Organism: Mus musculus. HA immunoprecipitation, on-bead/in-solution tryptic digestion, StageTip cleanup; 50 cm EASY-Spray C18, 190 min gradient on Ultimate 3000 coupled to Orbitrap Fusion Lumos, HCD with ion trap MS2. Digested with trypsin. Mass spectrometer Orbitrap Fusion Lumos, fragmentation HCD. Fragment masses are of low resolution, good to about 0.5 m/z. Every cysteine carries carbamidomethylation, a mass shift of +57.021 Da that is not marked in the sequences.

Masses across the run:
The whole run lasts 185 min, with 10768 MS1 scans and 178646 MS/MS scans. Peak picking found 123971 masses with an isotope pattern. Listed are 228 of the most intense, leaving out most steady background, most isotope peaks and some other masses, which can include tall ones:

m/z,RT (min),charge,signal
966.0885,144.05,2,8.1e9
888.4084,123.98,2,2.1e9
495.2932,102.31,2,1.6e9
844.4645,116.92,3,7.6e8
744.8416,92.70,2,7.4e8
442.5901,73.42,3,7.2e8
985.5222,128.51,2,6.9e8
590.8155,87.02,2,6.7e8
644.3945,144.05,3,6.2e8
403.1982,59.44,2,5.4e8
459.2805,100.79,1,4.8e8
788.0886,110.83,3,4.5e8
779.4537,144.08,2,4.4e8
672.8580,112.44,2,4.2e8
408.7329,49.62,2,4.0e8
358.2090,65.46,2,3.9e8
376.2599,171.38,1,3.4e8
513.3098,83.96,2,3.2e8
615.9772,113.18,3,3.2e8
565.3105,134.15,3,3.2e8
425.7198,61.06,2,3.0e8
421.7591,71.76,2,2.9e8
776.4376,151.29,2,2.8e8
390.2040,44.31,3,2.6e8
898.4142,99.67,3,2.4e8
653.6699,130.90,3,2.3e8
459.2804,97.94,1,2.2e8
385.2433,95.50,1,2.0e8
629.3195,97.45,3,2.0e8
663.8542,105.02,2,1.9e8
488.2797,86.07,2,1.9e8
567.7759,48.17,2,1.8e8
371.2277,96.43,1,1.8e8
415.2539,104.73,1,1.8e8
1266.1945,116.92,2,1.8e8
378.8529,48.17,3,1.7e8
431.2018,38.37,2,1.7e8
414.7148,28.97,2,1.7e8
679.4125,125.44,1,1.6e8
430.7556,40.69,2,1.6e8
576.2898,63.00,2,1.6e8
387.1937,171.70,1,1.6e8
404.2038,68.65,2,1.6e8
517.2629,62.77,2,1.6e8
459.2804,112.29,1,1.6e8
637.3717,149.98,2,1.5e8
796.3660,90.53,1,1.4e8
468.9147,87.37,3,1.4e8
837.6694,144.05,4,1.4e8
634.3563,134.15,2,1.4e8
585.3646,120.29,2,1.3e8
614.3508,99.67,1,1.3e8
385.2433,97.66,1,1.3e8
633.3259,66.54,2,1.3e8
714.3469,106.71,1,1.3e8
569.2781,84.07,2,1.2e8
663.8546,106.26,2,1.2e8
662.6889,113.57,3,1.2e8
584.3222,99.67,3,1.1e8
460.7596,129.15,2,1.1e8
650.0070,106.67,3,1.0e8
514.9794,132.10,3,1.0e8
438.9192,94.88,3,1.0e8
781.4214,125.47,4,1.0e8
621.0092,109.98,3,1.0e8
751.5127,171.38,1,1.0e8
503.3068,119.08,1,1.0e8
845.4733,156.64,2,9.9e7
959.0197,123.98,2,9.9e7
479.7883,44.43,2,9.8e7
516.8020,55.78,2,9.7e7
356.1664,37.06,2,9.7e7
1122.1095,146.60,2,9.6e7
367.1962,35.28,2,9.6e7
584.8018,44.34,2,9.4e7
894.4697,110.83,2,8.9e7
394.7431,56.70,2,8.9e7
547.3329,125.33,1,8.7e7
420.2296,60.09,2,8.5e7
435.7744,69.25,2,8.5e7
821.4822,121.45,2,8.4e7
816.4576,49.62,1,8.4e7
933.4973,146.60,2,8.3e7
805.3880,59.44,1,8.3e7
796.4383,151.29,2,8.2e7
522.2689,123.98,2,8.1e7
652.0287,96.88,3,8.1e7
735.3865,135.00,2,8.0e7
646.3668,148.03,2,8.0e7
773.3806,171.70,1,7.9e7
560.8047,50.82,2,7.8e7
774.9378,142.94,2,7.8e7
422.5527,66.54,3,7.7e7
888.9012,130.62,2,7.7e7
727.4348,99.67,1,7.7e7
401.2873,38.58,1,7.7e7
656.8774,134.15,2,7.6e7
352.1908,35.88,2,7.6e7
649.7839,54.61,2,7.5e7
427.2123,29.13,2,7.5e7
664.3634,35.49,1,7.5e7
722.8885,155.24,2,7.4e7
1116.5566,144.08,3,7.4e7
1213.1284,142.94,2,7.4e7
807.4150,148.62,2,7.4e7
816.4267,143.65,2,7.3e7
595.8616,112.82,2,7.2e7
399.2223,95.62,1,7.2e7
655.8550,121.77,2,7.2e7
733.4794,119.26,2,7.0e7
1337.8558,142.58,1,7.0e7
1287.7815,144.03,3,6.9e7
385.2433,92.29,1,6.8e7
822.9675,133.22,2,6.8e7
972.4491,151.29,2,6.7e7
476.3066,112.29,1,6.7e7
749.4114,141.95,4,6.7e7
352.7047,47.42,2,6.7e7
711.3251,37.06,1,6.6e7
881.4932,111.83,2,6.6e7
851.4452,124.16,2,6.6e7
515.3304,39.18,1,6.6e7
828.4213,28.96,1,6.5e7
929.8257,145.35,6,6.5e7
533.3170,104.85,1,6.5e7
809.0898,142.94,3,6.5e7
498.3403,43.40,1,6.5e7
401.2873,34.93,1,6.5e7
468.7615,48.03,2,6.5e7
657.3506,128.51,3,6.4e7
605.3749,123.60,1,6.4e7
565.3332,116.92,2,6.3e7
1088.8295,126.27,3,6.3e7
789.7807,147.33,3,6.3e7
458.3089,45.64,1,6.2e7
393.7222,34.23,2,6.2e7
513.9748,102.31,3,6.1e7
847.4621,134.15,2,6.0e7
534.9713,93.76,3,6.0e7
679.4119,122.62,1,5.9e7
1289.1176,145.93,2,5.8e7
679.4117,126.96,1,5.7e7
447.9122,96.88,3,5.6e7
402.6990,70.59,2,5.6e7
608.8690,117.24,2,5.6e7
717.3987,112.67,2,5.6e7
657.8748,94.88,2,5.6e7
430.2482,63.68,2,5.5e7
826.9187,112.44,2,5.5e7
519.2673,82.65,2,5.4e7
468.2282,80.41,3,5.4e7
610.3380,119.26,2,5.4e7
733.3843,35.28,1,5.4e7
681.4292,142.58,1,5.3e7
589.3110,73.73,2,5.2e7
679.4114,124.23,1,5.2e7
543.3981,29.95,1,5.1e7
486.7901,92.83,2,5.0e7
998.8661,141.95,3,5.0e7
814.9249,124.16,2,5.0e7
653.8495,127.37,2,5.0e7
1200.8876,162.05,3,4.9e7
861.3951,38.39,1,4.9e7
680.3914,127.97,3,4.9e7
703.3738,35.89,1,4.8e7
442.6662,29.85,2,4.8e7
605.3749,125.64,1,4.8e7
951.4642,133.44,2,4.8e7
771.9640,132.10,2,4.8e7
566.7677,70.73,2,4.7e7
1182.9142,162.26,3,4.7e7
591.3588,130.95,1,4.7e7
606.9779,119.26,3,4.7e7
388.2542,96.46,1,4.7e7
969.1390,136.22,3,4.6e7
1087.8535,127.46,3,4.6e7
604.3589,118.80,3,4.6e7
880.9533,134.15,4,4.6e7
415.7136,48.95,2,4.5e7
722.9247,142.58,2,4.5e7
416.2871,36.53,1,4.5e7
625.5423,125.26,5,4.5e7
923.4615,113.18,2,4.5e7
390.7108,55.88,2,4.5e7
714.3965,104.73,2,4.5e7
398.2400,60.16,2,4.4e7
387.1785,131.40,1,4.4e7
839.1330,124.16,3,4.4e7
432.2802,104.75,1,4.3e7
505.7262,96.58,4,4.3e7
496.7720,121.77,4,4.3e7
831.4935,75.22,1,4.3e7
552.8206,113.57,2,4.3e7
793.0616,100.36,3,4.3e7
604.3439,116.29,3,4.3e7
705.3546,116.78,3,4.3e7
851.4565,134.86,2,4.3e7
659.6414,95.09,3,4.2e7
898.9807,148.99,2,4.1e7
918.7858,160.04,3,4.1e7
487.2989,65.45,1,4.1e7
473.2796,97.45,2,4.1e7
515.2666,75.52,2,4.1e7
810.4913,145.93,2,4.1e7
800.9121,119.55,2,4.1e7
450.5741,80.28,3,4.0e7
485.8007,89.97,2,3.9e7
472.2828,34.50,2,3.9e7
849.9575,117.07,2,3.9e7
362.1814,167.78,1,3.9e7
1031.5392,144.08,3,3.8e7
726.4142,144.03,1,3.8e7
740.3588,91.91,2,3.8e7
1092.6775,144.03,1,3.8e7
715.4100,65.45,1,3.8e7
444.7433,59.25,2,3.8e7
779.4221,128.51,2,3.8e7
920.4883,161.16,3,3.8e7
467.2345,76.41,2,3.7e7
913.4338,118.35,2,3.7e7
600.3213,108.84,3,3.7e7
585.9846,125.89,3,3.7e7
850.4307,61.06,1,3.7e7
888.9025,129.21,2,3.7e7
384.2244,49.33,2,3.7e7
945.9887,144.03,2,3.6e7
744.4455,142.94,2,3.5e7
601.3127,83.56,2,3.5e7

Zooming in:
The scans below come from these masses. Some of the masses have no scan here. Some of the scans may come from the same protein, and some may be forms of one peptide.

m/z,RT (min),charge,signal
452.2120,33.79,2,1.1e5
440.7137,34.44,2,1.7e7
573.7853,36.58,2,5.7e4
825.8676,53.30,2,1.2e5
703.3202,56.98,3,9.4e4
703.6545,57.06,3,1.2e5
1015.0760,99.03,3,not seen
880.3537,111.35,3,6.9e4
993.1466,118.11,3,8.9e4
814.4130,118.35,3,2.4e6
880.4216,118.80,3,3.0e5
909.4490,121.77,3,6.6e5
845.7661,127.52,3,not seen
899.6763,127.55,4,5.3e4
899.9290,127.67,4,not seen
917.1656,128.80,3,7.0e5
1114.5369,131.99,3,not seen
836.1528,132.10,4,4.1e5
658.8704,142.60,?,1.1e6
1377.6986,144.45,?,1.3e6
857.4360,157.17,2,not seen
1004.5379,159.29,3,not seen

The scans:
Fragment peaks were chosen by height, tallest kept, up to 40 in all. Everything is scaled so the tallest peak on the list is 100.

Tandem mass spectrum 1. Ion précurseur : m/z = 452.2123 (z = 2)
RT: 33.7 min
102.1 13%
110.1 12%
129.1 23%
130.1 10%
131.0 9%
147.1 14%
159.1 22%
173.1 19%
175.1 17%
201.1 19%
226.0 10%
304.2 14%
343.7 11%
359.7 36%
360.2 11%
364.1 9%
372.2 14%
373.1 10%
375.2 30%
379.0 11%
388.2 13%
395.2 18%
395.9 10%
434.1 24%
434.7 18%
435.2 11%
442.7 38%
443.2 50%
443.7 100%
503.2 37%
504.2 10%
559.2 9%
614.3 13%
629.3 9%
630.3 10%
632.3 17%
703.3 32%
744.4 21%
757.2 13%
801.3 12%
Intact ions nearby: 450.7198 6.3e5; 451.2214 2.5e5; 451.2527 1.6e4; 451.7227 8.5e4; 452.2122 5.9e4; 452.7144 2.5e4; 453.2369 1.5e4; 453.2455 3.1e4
Labelled peaks:
| m/z | ion |
|---|---|
| 175.1 | y1 +R |
| 304.2 | y2 +E |
| 375.2 | y3 +A |
| 503.2 | y4 +Q |
| 632.3 | y5 +E |
| 703.3 | y6 +A |
| 201.1 | b2 +EA |
| 614.3 | y5-H2O |
| 102.1 | a1 |
| 173.1 | a2 |
| 443.2 | prec-H2O^2+ |
| 504.2 | y4 isotope |
Interpretation: EAAEQAER
P(correct): 99%
Also possible: none

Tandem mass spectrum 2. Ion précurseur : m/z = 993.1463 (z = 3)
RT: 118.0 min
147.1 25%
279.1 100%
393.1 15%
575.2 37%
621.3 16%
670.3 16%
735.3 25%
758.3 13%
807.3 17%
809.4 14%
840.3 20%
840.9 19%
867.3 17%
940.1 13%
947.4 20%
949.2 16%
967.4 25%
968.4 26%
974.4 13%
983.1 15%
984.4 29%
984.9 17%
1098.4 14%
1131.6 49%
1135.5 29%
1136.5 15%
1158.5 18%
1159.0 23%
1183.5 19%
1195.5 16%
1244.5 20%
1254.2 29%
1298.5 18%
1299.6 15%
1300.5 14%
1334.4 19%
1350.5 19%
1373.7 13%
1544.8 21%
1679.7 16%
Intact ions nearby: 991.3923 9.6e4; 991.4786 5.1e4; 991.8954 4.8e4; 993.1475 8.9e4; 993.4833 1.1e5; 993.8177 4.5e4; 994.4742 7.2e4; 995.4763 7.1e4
Labelled peaks:
| m/z | ion |
|---|---|
| 279.1 | y2 +PY |
| 393.1 | y3 +N |
| 1298.5 | y12 |
| 575.2 | b5 |
| 967.4 | b9 |
| 1135.5 | b11 +PA |
| 1679.7 | b16 |
| 840.3 | b16^2+ |
| 983.1 | b19^2+ +PST |
| 1350.5 | b26^2+ |
| 758.3 | b15-NH3^2+ or b15-H2O^2+ |
| 974.4 | b19-NH3^2+ or b19-H2O^2+ |
| 1183.5 | y11-H2O or b23^2+ |
| 1136.5 | b11 isotope |
| 1299.6 | y12 isotope |
Interpretation: RPSYAPPPTPAPATQM[+15.9949]PSTPGFVGYNPY
P(correct): 85%
Also possible: none

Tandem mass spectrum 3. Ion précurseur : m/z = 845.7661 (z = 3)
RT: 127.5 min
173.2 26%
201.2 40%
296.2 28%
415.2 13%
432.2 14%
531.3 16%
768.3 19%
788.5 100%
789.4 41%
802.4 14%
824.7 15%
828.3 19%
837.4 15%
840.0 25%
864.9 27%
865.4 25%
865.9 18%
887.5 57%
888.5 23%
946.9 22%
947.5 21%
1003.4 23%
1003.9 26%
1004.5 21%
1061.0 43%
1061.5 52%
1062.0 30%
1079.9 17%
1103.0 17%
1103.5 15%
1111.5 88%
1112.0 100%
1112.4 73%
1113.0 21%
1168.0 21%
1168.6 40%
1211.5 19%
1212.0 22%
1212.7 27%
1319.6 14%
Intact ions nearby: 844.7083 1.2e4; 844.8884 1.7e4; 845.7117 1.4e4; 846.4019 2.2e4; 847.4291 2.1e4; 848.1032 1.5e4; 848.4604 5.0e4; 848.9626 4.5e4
Labelled peaks:
| m/z | ion |
|---|---|
| 432.2 | y4 |
| 531.3 | y5 +V |
| 788.5 | y8 +GTV |
| 887.5 | y9 +V |
| 1319.6 | y13 |
| 864.9 | y17^2+ |
| 946.9 | y18^2+ +Y |
| 1003.9 | y19^2+ +N |
| 1061.5 | y20^2+ +D |
| 1112.0 | y21^2+ +T |
| 1168.6 | y22^2+ +I |
| 1212.0 | y23^2+ +S |
| 201.2 | b2 +LS |
| 415.2 | b4 +IT |
| 768.3 | b14^2+ |
| 824.7 | b15^2+ +L |
| 296.2 | b3-H2O |
| 173.2 | a2 |
| 840.0 | prec-H2O^3+ |
| 789.4 | y8 isotope |
| 888.5 | y9 isotope |
Interpretation: LSITDNYGNHTGM[+15.9949]DLVGTVVATIK
P(correct): 99%
Also possible: none

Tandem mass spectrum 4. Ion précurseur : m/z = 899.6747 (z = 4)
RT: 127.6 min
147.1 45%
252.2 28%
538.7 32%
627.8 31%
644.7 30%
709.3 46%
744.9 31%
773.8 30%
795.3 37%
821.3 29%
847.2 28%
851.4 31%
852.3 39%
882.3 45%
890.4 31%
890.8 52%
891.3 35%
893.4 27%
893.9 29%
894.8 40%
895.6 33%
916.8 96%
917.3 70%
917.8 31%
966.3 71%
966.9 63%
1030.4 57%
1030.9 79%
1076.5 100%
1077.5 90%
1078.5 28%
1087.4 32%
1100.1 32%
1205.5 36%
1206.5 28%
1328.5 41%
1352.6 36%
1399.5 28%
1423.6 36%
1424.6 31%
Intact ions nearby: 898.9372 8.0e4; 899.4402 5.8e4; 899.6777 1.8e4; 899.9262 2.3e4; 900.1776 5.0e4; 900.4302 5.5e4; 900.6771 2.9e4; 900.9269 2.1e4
Labelled peaks:
| m/z | ion |
|---|---|
| 147.1 | y1 +K |
| 851.4 | y7 |
| 1076.5 | y9 +PQ |
| 538.7 | y9^2+ |
| 1205.5 | y10 +E |
| 1352.6 | y11 +M[+15.9949] |
| 1423.6 | y12 +A |
| 627.8 | b11^2+ |
| 709.3 | b12^2+ +Y |
| 744.9 | b13^2+ +A |
| 795.3 | b14^2+ +T |
| 852.3 | b16^2+ +GG |
| 916.8 | b17^2+ +E |
| 966.3 | b18^2+ +V |
| 644.7 | b18^3+ |
| 1030.9 | b19^2+ +Q |
| 1087.4 | b20^2+ +I |
| 1399.5 | b12-H2O or b26-H2O^2+ |
| 1206.5 | y10 isotope |
| 1424.6 | y12 isotope |
Interpretation: FFLHGDHDGEVYATGGEVQIAM[+15.9949]EPQALYDEIK
P(correct): 90%
Also possible: none

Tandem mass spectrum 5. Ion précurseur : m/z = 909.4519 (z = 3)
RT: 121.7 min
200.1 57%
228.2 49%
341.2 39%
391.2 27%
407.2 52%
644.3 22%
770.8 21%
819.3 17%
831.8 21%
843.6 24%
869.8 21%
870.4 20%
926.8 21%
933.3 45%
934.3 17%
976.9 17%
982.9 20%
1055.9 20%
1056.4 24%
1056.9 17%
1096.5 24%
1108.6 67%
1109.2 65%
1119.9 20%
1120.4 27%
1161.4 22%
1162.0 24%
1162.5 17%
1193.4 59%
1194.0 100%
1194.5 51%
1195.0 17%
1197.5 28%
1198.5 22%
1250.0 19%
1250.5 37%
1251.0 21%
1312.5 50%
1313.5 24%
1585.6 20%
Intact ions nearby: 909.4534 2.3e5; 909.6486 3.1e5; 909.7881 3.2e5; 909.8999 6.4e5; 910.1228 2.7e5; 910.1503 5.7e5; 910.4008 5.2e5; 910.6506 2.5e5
Labelled peaks:
| m/z | ion |
|---|---|
| 644.3 | y6 |
| 843.6 | y15^2+ |
| 1056.4 | y18^2+ +M[+15.9949]YD |
| 1120.4 | y19^2+ +Q |
| 1194.0 | y20^2+ +F |
| 1250.5 | y21^2+ +I |
| 228.2 | b2 +NL |
| 341.2 | b3 +I |
| 200.1 | a2 |
Interpretation: NLIFQM[+15.9949]YDEGEREINITPSLAEK
P(correct): 90%
Also possible: none

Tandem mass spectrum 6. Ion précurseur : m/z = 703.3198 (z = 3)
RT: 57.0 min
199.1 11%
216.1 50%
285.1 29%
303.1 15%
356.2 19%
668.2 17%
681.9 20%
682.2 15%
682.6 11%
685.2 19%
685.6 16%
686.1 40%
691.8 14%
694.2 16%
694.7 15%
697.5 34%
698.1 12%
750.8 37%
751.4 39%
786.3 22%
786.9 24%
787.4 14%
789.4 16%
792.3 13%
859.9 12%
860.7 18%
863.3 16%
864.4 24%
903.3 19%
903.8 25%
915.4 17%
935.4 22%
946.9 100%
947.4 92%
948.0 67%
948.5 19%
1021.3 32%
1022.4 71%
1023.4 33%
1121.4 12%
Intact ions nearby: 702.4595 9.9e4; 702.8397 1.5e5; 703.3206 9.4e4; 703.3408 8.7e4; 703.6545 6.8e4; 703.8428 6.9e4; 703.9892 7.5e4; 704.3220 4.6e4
Labelled peaks:
| m/z | ion |
|---|---|
| 789.4 | y7 |
| 751.4 | y13^2+ |
| 786.9 | y14^2+ +A |
| 859.9 | y15^2+ +M[+15.9949] |
| 903.8 | y16^2+ +S |
| 946.9 | y17^2+ +S |
| 216.1 | b2 +SQ |
| 303.1 | b3 +S |
| 199.1 | b2-NH3 |
| 285.1 | b3-H2O |
| 697.5 | prec-H2O^3+ |
Interpretation: SQSSM[+15.9949]APEEEQVANKAEEK
P(correct): 90%
Also possible: none

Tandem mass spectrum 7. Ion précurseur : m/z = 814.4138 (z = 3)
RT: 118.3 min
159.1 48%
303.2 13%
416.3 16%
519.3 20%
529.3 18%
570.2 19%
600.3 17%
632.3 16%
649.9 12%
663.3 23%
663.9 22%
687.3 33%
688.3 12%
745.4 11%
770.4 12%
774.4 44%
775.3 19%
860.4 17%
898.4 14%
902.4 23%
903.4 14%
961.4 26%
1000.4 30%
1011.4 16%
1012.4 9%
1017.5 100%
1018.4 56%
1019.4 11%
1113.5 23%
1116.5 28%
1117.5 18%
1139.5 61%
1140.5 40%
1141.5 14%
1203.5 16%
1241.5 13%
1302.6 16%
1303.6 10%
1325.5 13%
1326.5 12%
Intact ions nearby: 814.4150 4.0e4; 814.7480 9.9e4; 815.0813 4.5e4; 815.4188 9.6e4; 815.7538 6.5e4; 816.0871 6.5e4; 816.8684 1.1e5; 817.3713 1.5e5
Labelled peaks:
| m/z | ion |
|---|---|
| 303.2 | y2 +QR |
| 416.3 | y3 +L |
| 529.3 | y4 +L |
| 600.3 | y5 +A |
| 687.3 | y6 +S |
| 774.4 | y7 +S |
| 902.4 | y8 +Q |
| 1017.5 | y9 +D |
| 1116.5 | y10 +V |
| 1302.6 | y11 +W |
| 898.4 | b8 |
| 1011.4 | b9 +L |
| 1139.5 | b10 +Q |
| 570.2 | b10^2+ |
| 1325.5 | b11 +W |
| 663.3 | b11^2+ |
| 770.4 | b13^2+ +VD |
| 1000.4 | y9-NH3 |
| 159.1 | imm W |
| 688.3 | y6 isotope |
| 775.3 | y7 isotope |
| 903.4 | y8 isotope |
| 1012.4 | b9 isotope |
| 1018.4 | y9 isotope |
| 1117.5 | y10 isotope |
| 1140.5 | b10 isotope |
| 1303.6 | y11 isotope |
| 1326.5 | b11 isotope |
Interpretation: ILNAHM[+15.9949]DSLQWVDQSSALLQR
P(correct): 99%
Also possible: none

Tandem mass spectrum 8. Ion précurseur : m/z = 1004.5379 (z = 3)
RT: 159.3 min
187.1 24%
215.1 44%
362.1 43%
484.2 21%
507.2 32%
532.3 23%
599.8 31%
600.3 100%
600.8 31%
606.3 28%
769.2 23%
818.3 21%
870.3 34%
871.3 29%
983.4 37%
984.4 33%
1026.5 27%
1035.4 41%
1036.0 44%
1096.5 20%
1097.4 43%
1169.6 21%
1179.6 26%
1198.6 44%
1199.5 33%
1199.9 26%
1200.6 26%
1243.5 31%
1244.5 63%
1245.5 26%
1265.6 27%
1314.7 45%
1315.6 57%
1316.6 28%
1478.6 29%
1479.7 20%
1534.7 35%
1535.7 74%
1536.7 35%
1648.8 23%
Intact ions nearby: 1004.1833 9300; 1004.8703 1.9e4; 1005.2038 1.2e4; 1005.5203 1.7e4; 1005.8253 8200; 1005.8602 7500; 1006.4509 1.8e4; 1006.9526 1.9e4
Labelled peaks:
| m/z | ion |
|---|---|
| 600.3 | y5 |
| 1198.6 | y10 |
| 599.8 | y10^2+ |
| 484.2 | b5 |
| 1169.6 | b12 |
| 1478.6 | b15 +PVL |
| 1535.7 | b16 +G |
| 1199.5 | y10 isotope |
| 1479.7 | b15 isotope |
| 1536.7 | b16 isotope |
Interpretation: GLLAEPGPSSLM[+15.9949]PVLGYDPPQLYLAQLR
P(correct): 60%
Also possible: none

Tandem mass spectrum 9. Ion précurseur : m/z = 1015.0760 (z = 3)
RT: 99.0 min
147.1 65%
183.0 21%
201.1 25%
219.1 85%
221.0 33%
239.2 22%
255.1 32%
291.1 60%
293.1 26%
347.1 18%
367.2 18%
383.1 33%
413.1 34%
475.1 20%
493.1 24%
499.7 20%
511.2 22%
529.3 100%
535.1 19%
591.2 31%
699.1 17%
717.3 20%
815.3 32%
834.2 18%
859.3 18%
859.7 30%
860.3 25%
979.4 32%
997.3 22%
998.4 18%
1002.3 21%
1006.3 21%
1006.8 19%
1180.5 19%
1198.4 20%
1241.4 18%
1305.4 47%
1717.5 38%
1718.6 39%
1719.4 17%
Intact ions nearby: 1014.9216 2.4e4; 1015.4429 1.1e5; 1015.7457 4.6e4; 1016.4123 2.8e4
Labelled peaks:
| m/z | ion |
|---|---|
| 147.1 | y1 +K |
| 815.3 | y7 |
| 1305.4 | y11 |
| 1717.5 | y15 |
| 859.7 | y15^2+ |
| 293.1 | b2 +M[+31.9898]E |
| 499.7 | b8^2+ |
| 1198.4 | b10 +SI |
| 511.2 | y4-NH3 |
| 1180.5 | b10-H2O |
| 1718.6 | y15 isotope |
Interpretation: M[+31.9898]EKGEPYMSIQPAEDPDDYDDGFSM[+15.9949]K
P(correct): 30%
Also possible: MEKGEPYM[+31.9898]SIQPAEDPDDYDDGFSM[+15.9949]K (5%)
The peaks do not settle the modification site.

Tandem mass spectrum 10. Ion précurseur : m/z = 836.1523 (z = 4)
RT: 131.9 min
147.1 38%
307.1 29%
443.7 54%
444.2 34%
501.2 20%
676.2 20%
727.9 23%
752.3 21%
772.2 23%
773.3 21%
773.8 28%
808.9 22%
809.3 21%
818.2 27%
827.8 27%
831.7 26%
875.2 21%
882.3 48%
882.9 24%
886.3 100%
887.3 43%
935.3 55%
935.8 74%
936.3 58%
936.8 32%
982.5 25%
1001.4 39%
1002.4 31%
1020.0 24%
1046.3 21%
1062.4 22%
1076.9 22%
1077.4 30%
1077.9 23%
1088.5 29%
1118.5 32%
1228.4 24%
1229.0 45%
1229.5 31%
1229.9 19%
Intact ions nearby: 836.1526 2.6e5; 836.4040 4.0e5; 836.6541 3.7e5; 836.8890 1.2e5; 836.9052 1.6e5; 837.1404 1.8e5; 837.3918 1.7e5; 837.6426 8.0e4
Labelled peaks:
| m/z | ion |
|---|---|
| 147.1 | y1 +K |
| 307.1 | y2 +C |
| 676.2 | y5 +QQI |
| 886.3 | y7 +PL |
| 443.7 | y7^2+ |
| 1001.4 | y8 +D |
| 501.2 | y8^2+ |
| 1088.5 | y9 +S |
| 818.2 | b7 |
| 935.8 | b17^2+ |
| 1020.0 | b19^2+ +PA |
| 1077.4 | b20^2+ +D |
| 752.3 | b21^3+ +T |
| 1229.0 | b23^2+ +SD |
| 772.2 | y6-NH3 |
| 1118.5 | b21-H2O^2+ |
| 831.7 | prec-H2O^4+ |
| 887.3 | y7 isotope |
| 1002.4 | y8 isotope |
Interpretation: M[+15.9949]AQDLKDIIEHLNM[+15.9949]AGGPADTSDPLQQICK
P(correct): 90%
Also possible: none

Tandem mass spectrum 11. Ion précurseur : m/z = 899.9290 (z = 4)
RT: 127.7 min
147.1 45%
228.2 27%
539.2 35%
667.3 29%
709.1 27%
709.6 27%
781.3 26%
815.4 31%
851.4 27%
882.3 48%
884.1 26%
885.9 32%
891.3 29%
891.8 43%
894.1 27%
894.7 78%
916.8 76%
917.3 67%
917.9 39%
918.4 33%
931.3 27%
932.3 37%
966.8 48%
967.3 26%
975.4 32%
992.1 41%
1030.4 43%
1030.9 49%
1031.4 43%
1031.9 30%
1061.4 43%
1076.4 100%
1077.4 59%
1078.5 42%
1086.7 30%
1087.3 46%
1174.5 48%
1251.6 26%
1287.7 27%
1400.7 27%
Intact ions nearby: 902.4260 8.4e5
Labelled peaks:
| m/z | ion |
|---|---|
| 147.1 | y1 +K |
| 667.3 | y5 |
| 851.4 | y7 +AL |
| 1076.4 | y9 +PQ |
| 975.4 | y17^2+ |
| 709.6 | b12^2+ |
| 916.8 | b17^2+ |
| 966.8 | b18^2+ +V |
| 1030.9 | b19^2+ +Q |
| 1087.3 | b20^2+ +I |
| 967.3 | y17-NH3^2+ |
| 1251.6 | b23-H2O^2+ |
| 1077.4 | y9 isotope |
Interpretation: FFLHGDHDGEVYATGGEVQIAM[+15.9949]EPQALYDEIK via the M+1 peak
P(correct): 90%
Also possible: none

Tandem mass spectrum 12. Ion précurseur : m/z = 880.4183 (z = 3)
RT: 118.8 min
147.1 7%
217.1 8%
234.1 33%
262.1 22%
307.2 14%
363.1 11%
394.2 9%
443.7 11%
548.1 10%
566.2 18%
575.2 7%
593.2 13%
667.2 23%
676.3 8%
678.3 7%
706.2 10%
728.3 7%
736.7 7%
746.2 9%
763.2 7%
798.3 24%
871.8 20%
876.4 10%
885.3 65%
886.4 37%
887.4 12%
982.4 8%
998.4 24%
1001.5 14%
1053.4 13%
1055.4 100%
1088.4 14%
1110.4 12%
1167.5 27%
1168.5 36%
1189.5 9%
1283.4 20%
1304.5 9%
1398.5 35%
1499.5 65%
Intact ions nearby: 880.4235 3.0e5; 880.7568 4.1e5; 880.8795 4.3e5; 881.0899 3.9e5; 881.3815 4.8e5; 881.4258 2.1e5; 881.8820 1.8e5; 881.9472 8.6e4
Relative to scan 10, the neutral mass is about 702.35 Da lighter. Recurring here: scan 10's y1, y2, y5, y7, y7^2+, y8 and y9.
Labelled peaks:
| m/z | ion |
|---|---|
| 147.1 | y1 +K |
| 307.2 | y2 +C |
| 548.1 | y4 +QI |
| 676.3 | y5 +Q |
| 886.4 | y7 +PL |
| 443.7 | y7^2+ |
| 1001.5 | y8 +D |
| 1088.4 | y9 +S |
| 1189.5 | y10 +T |
| 1304.5 | y11 +D |
| 736.7 | y13^2+ +PA |
| 1053.4 | b9 |
| 1167.5 | b11 +GG |
| 575.2 | b11-H2O^2+ |
| 982.4 | b8 or b19^2+ |
| 1110.4 | b10 or b21^2+ |
| 887.4 | y7 isotope |
Interpretation: DIIEHLNM[+15.9949]AGGPADTSDPLQQICK
P(correct): 99%
Also possible: none

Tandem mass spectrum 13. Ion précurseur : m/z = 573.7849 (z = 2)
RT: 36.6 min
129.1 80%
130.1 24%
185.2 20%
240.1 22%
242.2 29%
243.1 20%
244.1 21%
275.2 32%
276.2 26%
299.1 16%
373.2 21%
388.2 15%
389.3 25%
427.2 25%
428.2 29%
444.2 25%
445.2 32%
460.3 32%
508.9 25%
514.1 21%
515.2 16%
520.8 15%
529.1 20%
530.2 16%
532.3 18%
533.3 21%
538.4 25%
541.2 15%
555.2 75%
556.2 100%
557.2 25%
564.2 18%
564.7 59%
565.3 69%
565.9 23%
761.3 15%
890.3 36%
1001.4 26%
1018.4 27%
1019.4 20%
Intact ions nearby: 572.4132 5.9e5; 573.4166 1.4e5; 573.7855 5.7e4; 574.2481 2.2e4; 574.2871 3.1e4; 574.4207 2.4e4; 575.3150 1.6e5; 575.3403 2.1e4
Labelled peaks:
| m/z | ion |
|---|---|
| 533.3 | y4 |
| 761.3 | y6 +LD |
| 890.3 | y7 +E |
| 1018.4 | y8 +Q |
| 129.1 | y1-H2O |
| 1001.4 | y8-NH3 |
| 240.1 | b2-NH3 |
| 564.7 | prec-H2O^2+ |
| 1019.4 | y8 isotope |
Interpretation: KQELDEQEK
P(correct): 99%
Also possible: none

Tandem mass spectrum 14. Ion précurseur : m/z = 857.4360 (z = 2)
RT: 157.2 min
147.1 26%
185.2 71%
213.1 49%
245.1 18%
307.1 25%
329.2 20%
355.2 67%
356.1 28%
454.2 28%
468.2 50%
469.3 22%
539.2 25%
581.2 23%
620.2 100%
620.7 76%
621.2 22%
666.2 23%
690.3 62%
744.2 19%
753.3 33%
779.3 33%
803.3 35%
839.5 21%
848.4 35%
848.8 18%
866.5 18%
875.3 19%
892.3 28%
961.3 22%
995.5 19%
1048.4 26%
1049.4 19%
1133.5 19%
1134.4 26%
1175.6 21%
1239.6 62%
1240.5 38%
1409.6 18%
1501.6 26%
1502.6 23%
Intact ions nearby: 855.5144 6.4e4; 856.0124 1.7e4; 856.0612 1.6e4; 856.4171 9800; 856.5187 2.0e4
Labelled peaks:
| m/z | ion |
|---|---|
| 147.1 | y1 +K |
| 307.1 | y2 +C |
| 454.2 | y3 +F |
| 666.2 | y5 +VL |
| 753.3 | y6 +S |
| 866.5 | y7 +L |
| 995.5 | y8 +E |
| 1239.6 | y10 +PM[+15.9949] |
| 620.2 | y10^2+ |
| 1501.6 | y12 +FD |
| 213.1 | b2 +LV |
| 961.3 | b8 |
| 1048.4 | b9 +S |
| 185.2 | a2 |
| 1049.4 | b9 isotope |
| 1240.5 | y10 isotope |
| 1502.6 | y12 isotope |
Interpretation: LVFDPM[+15.9949]ELSVLFCK
P(correct): 99%
Also possible: none

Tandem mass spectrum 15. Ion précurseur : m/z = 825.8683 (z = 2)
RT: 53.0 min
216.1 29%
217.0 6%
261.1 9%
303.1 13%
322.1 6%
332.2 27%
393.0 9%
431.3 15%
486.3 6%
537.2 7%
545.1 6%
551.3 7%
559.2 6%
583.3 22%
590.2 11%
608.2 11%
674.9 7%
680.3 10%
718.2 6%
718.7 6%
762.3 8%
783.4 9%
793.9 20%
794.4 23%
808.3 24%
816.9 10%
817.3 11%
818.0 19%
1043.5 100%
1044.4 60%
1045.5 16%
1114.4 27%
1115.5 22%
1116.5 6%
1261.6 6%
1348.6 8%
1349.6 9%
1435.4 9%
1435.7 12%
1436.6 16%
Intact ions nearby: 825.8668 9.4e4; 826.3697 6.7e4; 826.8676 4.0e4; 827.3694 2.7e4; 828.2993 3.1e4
Relative to scan 6, the neutral mass is about 457.22 Da lighter. Shared peaks include scan 6's b2 and b3. Moved by the same mass, divided by the ion's charge: that scan's y7 to 332.2 (y3 here), y16^2+ to 674.9 (y12^2+ here), y17^2+ to 718.7 (y13^2+ here).
Labelled peaks:
| m/z | ion |
|---|---|
| 261.1 | y2 +NK |
| 332.2 | y3 +A |
| 431.3 | y4 +V |
| 559.2 | y5 +Q |
| 1043.5 | y9 |
| 1114.4 | y10 +A |
| 1261.6 | y11 +M[+15.9949] |
| 1348.6 | y12 +S |
| 674.9 | y12^2+ |
| 1435.7 | y13 +S |
| 718.7 | y13^2+ |
| 216.1 | b2 +SQ |
| 303.1 | b3 +S |
| 537.2 | b5 +SM[+15.9949] |
| 608.2 | b6 +A |
| 590.2 | b6-H2O |
| 816.9 | prec-H2O^2+ |
| 1044.4 | y9 isotope |
| 1115.5 | y10 isotope |
Interpretation: SQSSM[+15.9949]APEEEQVANK
P(correct): 99%
Also possible: none

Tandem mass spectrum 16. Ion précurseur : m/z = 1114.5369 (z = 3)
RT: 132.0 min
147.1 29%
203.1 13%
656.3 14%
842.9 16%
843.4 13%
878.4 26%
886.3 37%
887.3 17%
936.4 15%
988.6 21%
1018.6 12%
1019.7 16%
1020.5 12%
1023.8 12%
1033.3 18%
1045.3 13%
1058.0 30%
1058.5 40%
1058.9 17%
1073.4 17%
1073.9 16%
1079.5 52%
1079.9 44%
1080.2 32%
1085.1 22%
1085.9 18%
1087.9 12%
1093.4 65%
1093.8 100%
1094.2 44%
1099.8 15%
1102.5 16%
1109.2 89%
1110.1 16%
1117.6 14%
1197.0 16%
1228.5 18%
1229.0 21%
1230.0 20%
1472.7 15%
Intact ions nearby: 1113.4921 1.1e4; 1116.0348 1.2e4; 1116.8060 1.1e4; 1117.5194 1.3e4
The same neutral mass as scan 10, at another charge and at about the same time. Recurring here: that scan's b19^2+, b23^2+, y1 and y7.
Labelled peaks:
| m/z | ion |
|---|---|
| 147.1 | y1 +K |
| 886.3 | y7 |
| 1472.7 | y13 |
| 1085.1 | y20^2+ |
| 842.9 | b14^2+ |
| 878.4 | b15^2+ +A |
| 1019.7 | b19^2+ |
| 1229.0 | b23^2+ |
| 1197.0 | y22-H2O^2+ |
| 656.3 | b11^2+ or b18^3+ |
| 887.3 | y7 isotope |
Interpretation: M[+15.9949]AQDLKDIIEHLNM[+15.9949]AGGPADTSDPLQQICK
P(correct): 90%
Also possible: none

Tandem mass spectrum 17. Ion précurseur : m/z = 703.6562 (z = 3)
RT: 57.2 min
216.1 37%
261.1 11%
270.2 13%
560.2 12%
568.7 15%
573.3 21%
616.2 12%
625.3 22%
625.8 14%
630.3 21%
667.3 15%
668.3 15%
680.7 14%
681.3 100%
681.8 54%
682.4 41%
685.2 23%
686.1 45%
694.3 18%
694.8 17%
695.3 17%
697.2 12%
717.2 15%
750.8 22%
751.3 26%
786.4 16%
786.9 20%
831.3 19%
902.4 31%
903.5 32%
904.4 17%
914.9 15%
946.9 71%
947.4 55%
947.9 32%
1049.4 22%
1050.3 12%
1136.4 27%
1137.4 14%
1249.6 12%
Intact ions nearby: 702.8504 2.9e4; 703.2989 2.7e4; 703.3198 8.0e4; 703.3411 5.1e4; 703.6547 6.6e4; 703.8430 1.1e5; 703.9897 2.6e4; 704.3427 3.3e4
Labelled peaks:
| m/z | ion |
|---|---|
| 573.3 | y10^2+ |
| 751.3 | y13^2+ +PEE |
| 786.4 | y14^2+ +A |
| 903.5 | y16^2+ +SM[+15.9949] |
| 946.9 | y17^2+ +S |
| 216.1 | b2 +SQ |
Interpretation: SQSSM[+15.9949]APEEEQVANKAEEK via the M+1 peak
P(correct): 85%
Also possible: none

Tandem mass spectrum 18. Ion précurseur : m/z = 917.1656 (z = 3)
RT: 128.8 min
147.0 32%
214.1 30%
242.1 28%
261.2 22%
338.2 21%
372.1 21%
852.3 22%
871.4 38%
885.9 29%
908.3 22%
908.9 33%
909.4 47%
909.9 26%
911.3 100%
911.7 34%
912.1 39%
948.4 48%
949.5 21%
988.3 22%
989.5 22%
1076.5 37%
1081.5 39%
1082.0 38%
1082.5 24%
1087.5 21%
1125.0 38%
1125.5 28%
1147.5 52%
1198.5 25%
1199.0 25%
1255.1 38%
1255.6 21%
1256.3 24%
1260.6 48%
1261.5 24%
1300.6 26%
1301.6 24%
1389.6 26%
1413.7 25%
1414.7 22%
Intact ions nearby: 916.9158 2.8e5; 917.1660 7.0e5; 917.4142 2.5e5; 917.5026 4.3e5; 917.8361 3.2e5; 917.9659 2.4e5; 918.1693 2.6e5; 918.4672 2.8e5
Labelled peaks:
| m/z | ion |
|---|---|
| 147.0 | y1 +K |
| 261.2 | y2 +N |
| 871.4 | y8 |
| 1300.6 | y12 |
| 1413.7 | y13 +I |
| 1081.5 | y20^2+ |
| 1125.0 | y21^2+ +S |
| 1198.5 | y22^2+ +M[+15.9949] |
| 1255.1 | y23^2+ +I |
| 242.1 | b2 +QL |
| 988.3 | b18^2+ |
| 338.2 | b3-NH3 |
| 214.1 | a2 |
| 911.3 | prec-H2O^3+ |
| 1301.6 | y12 isotope |
| 1414.7 | y13 isotope |
Interpretation: QLIM[+15.9949]SPLITSHVIGENEPLTSVLNK
P(correct): 90%
Also possible: none

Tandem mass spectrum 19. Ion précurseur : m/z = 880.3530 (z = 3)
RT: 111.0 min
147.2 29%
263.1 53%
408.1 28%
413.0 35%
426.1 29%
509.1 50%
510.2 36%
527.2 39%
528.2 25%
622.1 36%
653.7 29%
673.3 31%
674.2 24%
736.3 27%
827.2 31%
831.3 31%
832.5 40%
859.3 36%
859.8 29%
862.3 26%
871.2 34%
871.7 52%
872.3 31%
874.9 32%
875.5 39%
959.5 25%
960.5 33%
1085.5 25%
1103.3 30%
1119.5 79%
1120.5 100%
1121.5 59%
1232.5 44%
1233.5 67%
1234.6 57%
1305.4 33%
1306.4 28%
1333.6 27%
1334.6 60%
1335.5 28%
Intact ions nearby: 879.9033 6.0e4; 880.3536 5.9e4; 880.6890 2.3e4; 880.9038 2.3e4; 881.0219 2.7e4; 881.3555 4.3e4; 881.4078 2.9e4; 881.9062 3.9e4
Labelled peaks:
| m/z | ion |
|---|---|
| 147.2 | y1 +K |
| 408.1 | y7^2+ |
| 1305.4 | y11 |
| 653.7 | y11^2+ |
| 859.3 | y15^2+ |
| 1334.6 | b12 |
| 831.3 | b15^2+ +PDD |
| 1306.4 | y11 isotope |
| 1335.5 | b12 isotope |
Interpretation: GEPYM[+15.9949]SIQPAEDPDDYDDGFSM[+15.9949]K
P(correct): 60%
Also possible: none

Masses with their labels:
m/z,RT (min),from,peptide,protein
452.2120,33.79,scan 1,EAAEQAER,Smarce1
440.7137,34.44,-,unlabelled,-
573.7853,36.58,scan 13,KQELDEQEK,Smchd1
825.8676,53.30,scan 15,SQSSM[+15.9949]APEEEQVANK,Smarce1
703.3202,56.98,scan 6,SQSSM[+15.9949]APEEEQVANKAEEK,Smarce1
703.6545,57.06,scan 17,SQSSM[+15.9949]APEEEQVANKAEEK via the M+1 peak,Smarce1
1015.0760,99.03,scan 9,M[+31.9898]EKGEPYMSIQPAEDPDDYDDGFSM[+15.9949]K (only a guess),"Smarce1, if the peptide is right"
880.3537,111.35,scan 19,GEPYM[+15.9949]SIQPAEDPDDYDDGFSM[+15.9949]K (uncertain),"Smarce1, if the peptide is right"
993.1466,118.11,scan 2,RPSYAPPPTPAPATQM[+15.9949]PSTPGFVGYNPY,Smarce1
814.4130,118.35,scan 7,ILNAHM[+15.9949]DSLQWVDQSSALLQR,Nup62
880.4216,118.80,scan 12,DIIEHLNM[+15.9949]AGGPADTSDPLQQICK,Nup62
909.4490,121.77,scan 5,NLIFQM[+15.9949]YDEGEREINITPSLAEK,Smchd1
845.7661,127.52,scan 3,LSITDNYGNHTGM[+15.9949]DLVGTVVATIK,Smchd1
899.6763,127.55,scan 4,FFLHGDHDGEVYATGGEVQIAM[+15.9949]EPQALYDEIK,Smchd1
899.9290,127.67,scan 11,FFLHGDHDGEVYATGGEVQIAM[+15.9949]EPQALYDEIK via the M+1 peak,Smchd1
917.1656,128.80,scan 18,QLIM[+15.9949]SPLITSHVIGENEPLTSVLNK,Dock5
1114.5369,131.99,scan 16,M[+15.9949]AQDLKDIIEHLNM[+15.9949]AGGPADTSDPLQQICK,Nup62
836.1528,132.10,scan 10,M[+15.9949]AQDLKDIIEHLNM[+15.9949]AGGPADTSDPLQQICK,Nup62
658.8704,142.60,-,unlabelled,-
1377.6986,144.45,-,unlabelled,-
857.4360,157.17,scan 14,LVFDPM[+15.9949]ELSVLFCK,Dock5
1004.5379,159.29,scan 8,GLLAEPGPSSLM[+15.9949]PVLGYDPPQLYLAQLR (uncertain),"Nol6, if the peptide is right"

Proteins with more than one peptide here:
- Scans 1, 2, 6, 15 and 17: 4 peptides of SWI/SNF-related matrix-associated actin-dependent regulator of chromatin subfamily E member 1 (Smarce1, O54941). These scans cover residues 4-31 and 306-332 of its 411 residues. Scans 9 and 19 may belong here too.
- Scans 3, 4, 5, 11 and 13: 4 peptides of Structural maintenance of chromosomes flexible hinge domain-containing protein 1 (Smchd1, Q6P5D8). These scans cover residues 631-662, 1069-1091, 1520-1543 and 1943-1951 of its 2007 residues.
- Scans 7, 10, 12 and 16: 3 peptides of Nuclear pore glycoprotein p62 (Nup62, Q63850). These scans cover residues 451-501 of its 526 residues.
- Scans 14 and 18: 2 peptides of Dedicator of cytokinesis protein 5 (Dock5, B2RY04). These scans cover residues 361-385 and 829-842 of its 1868 residues.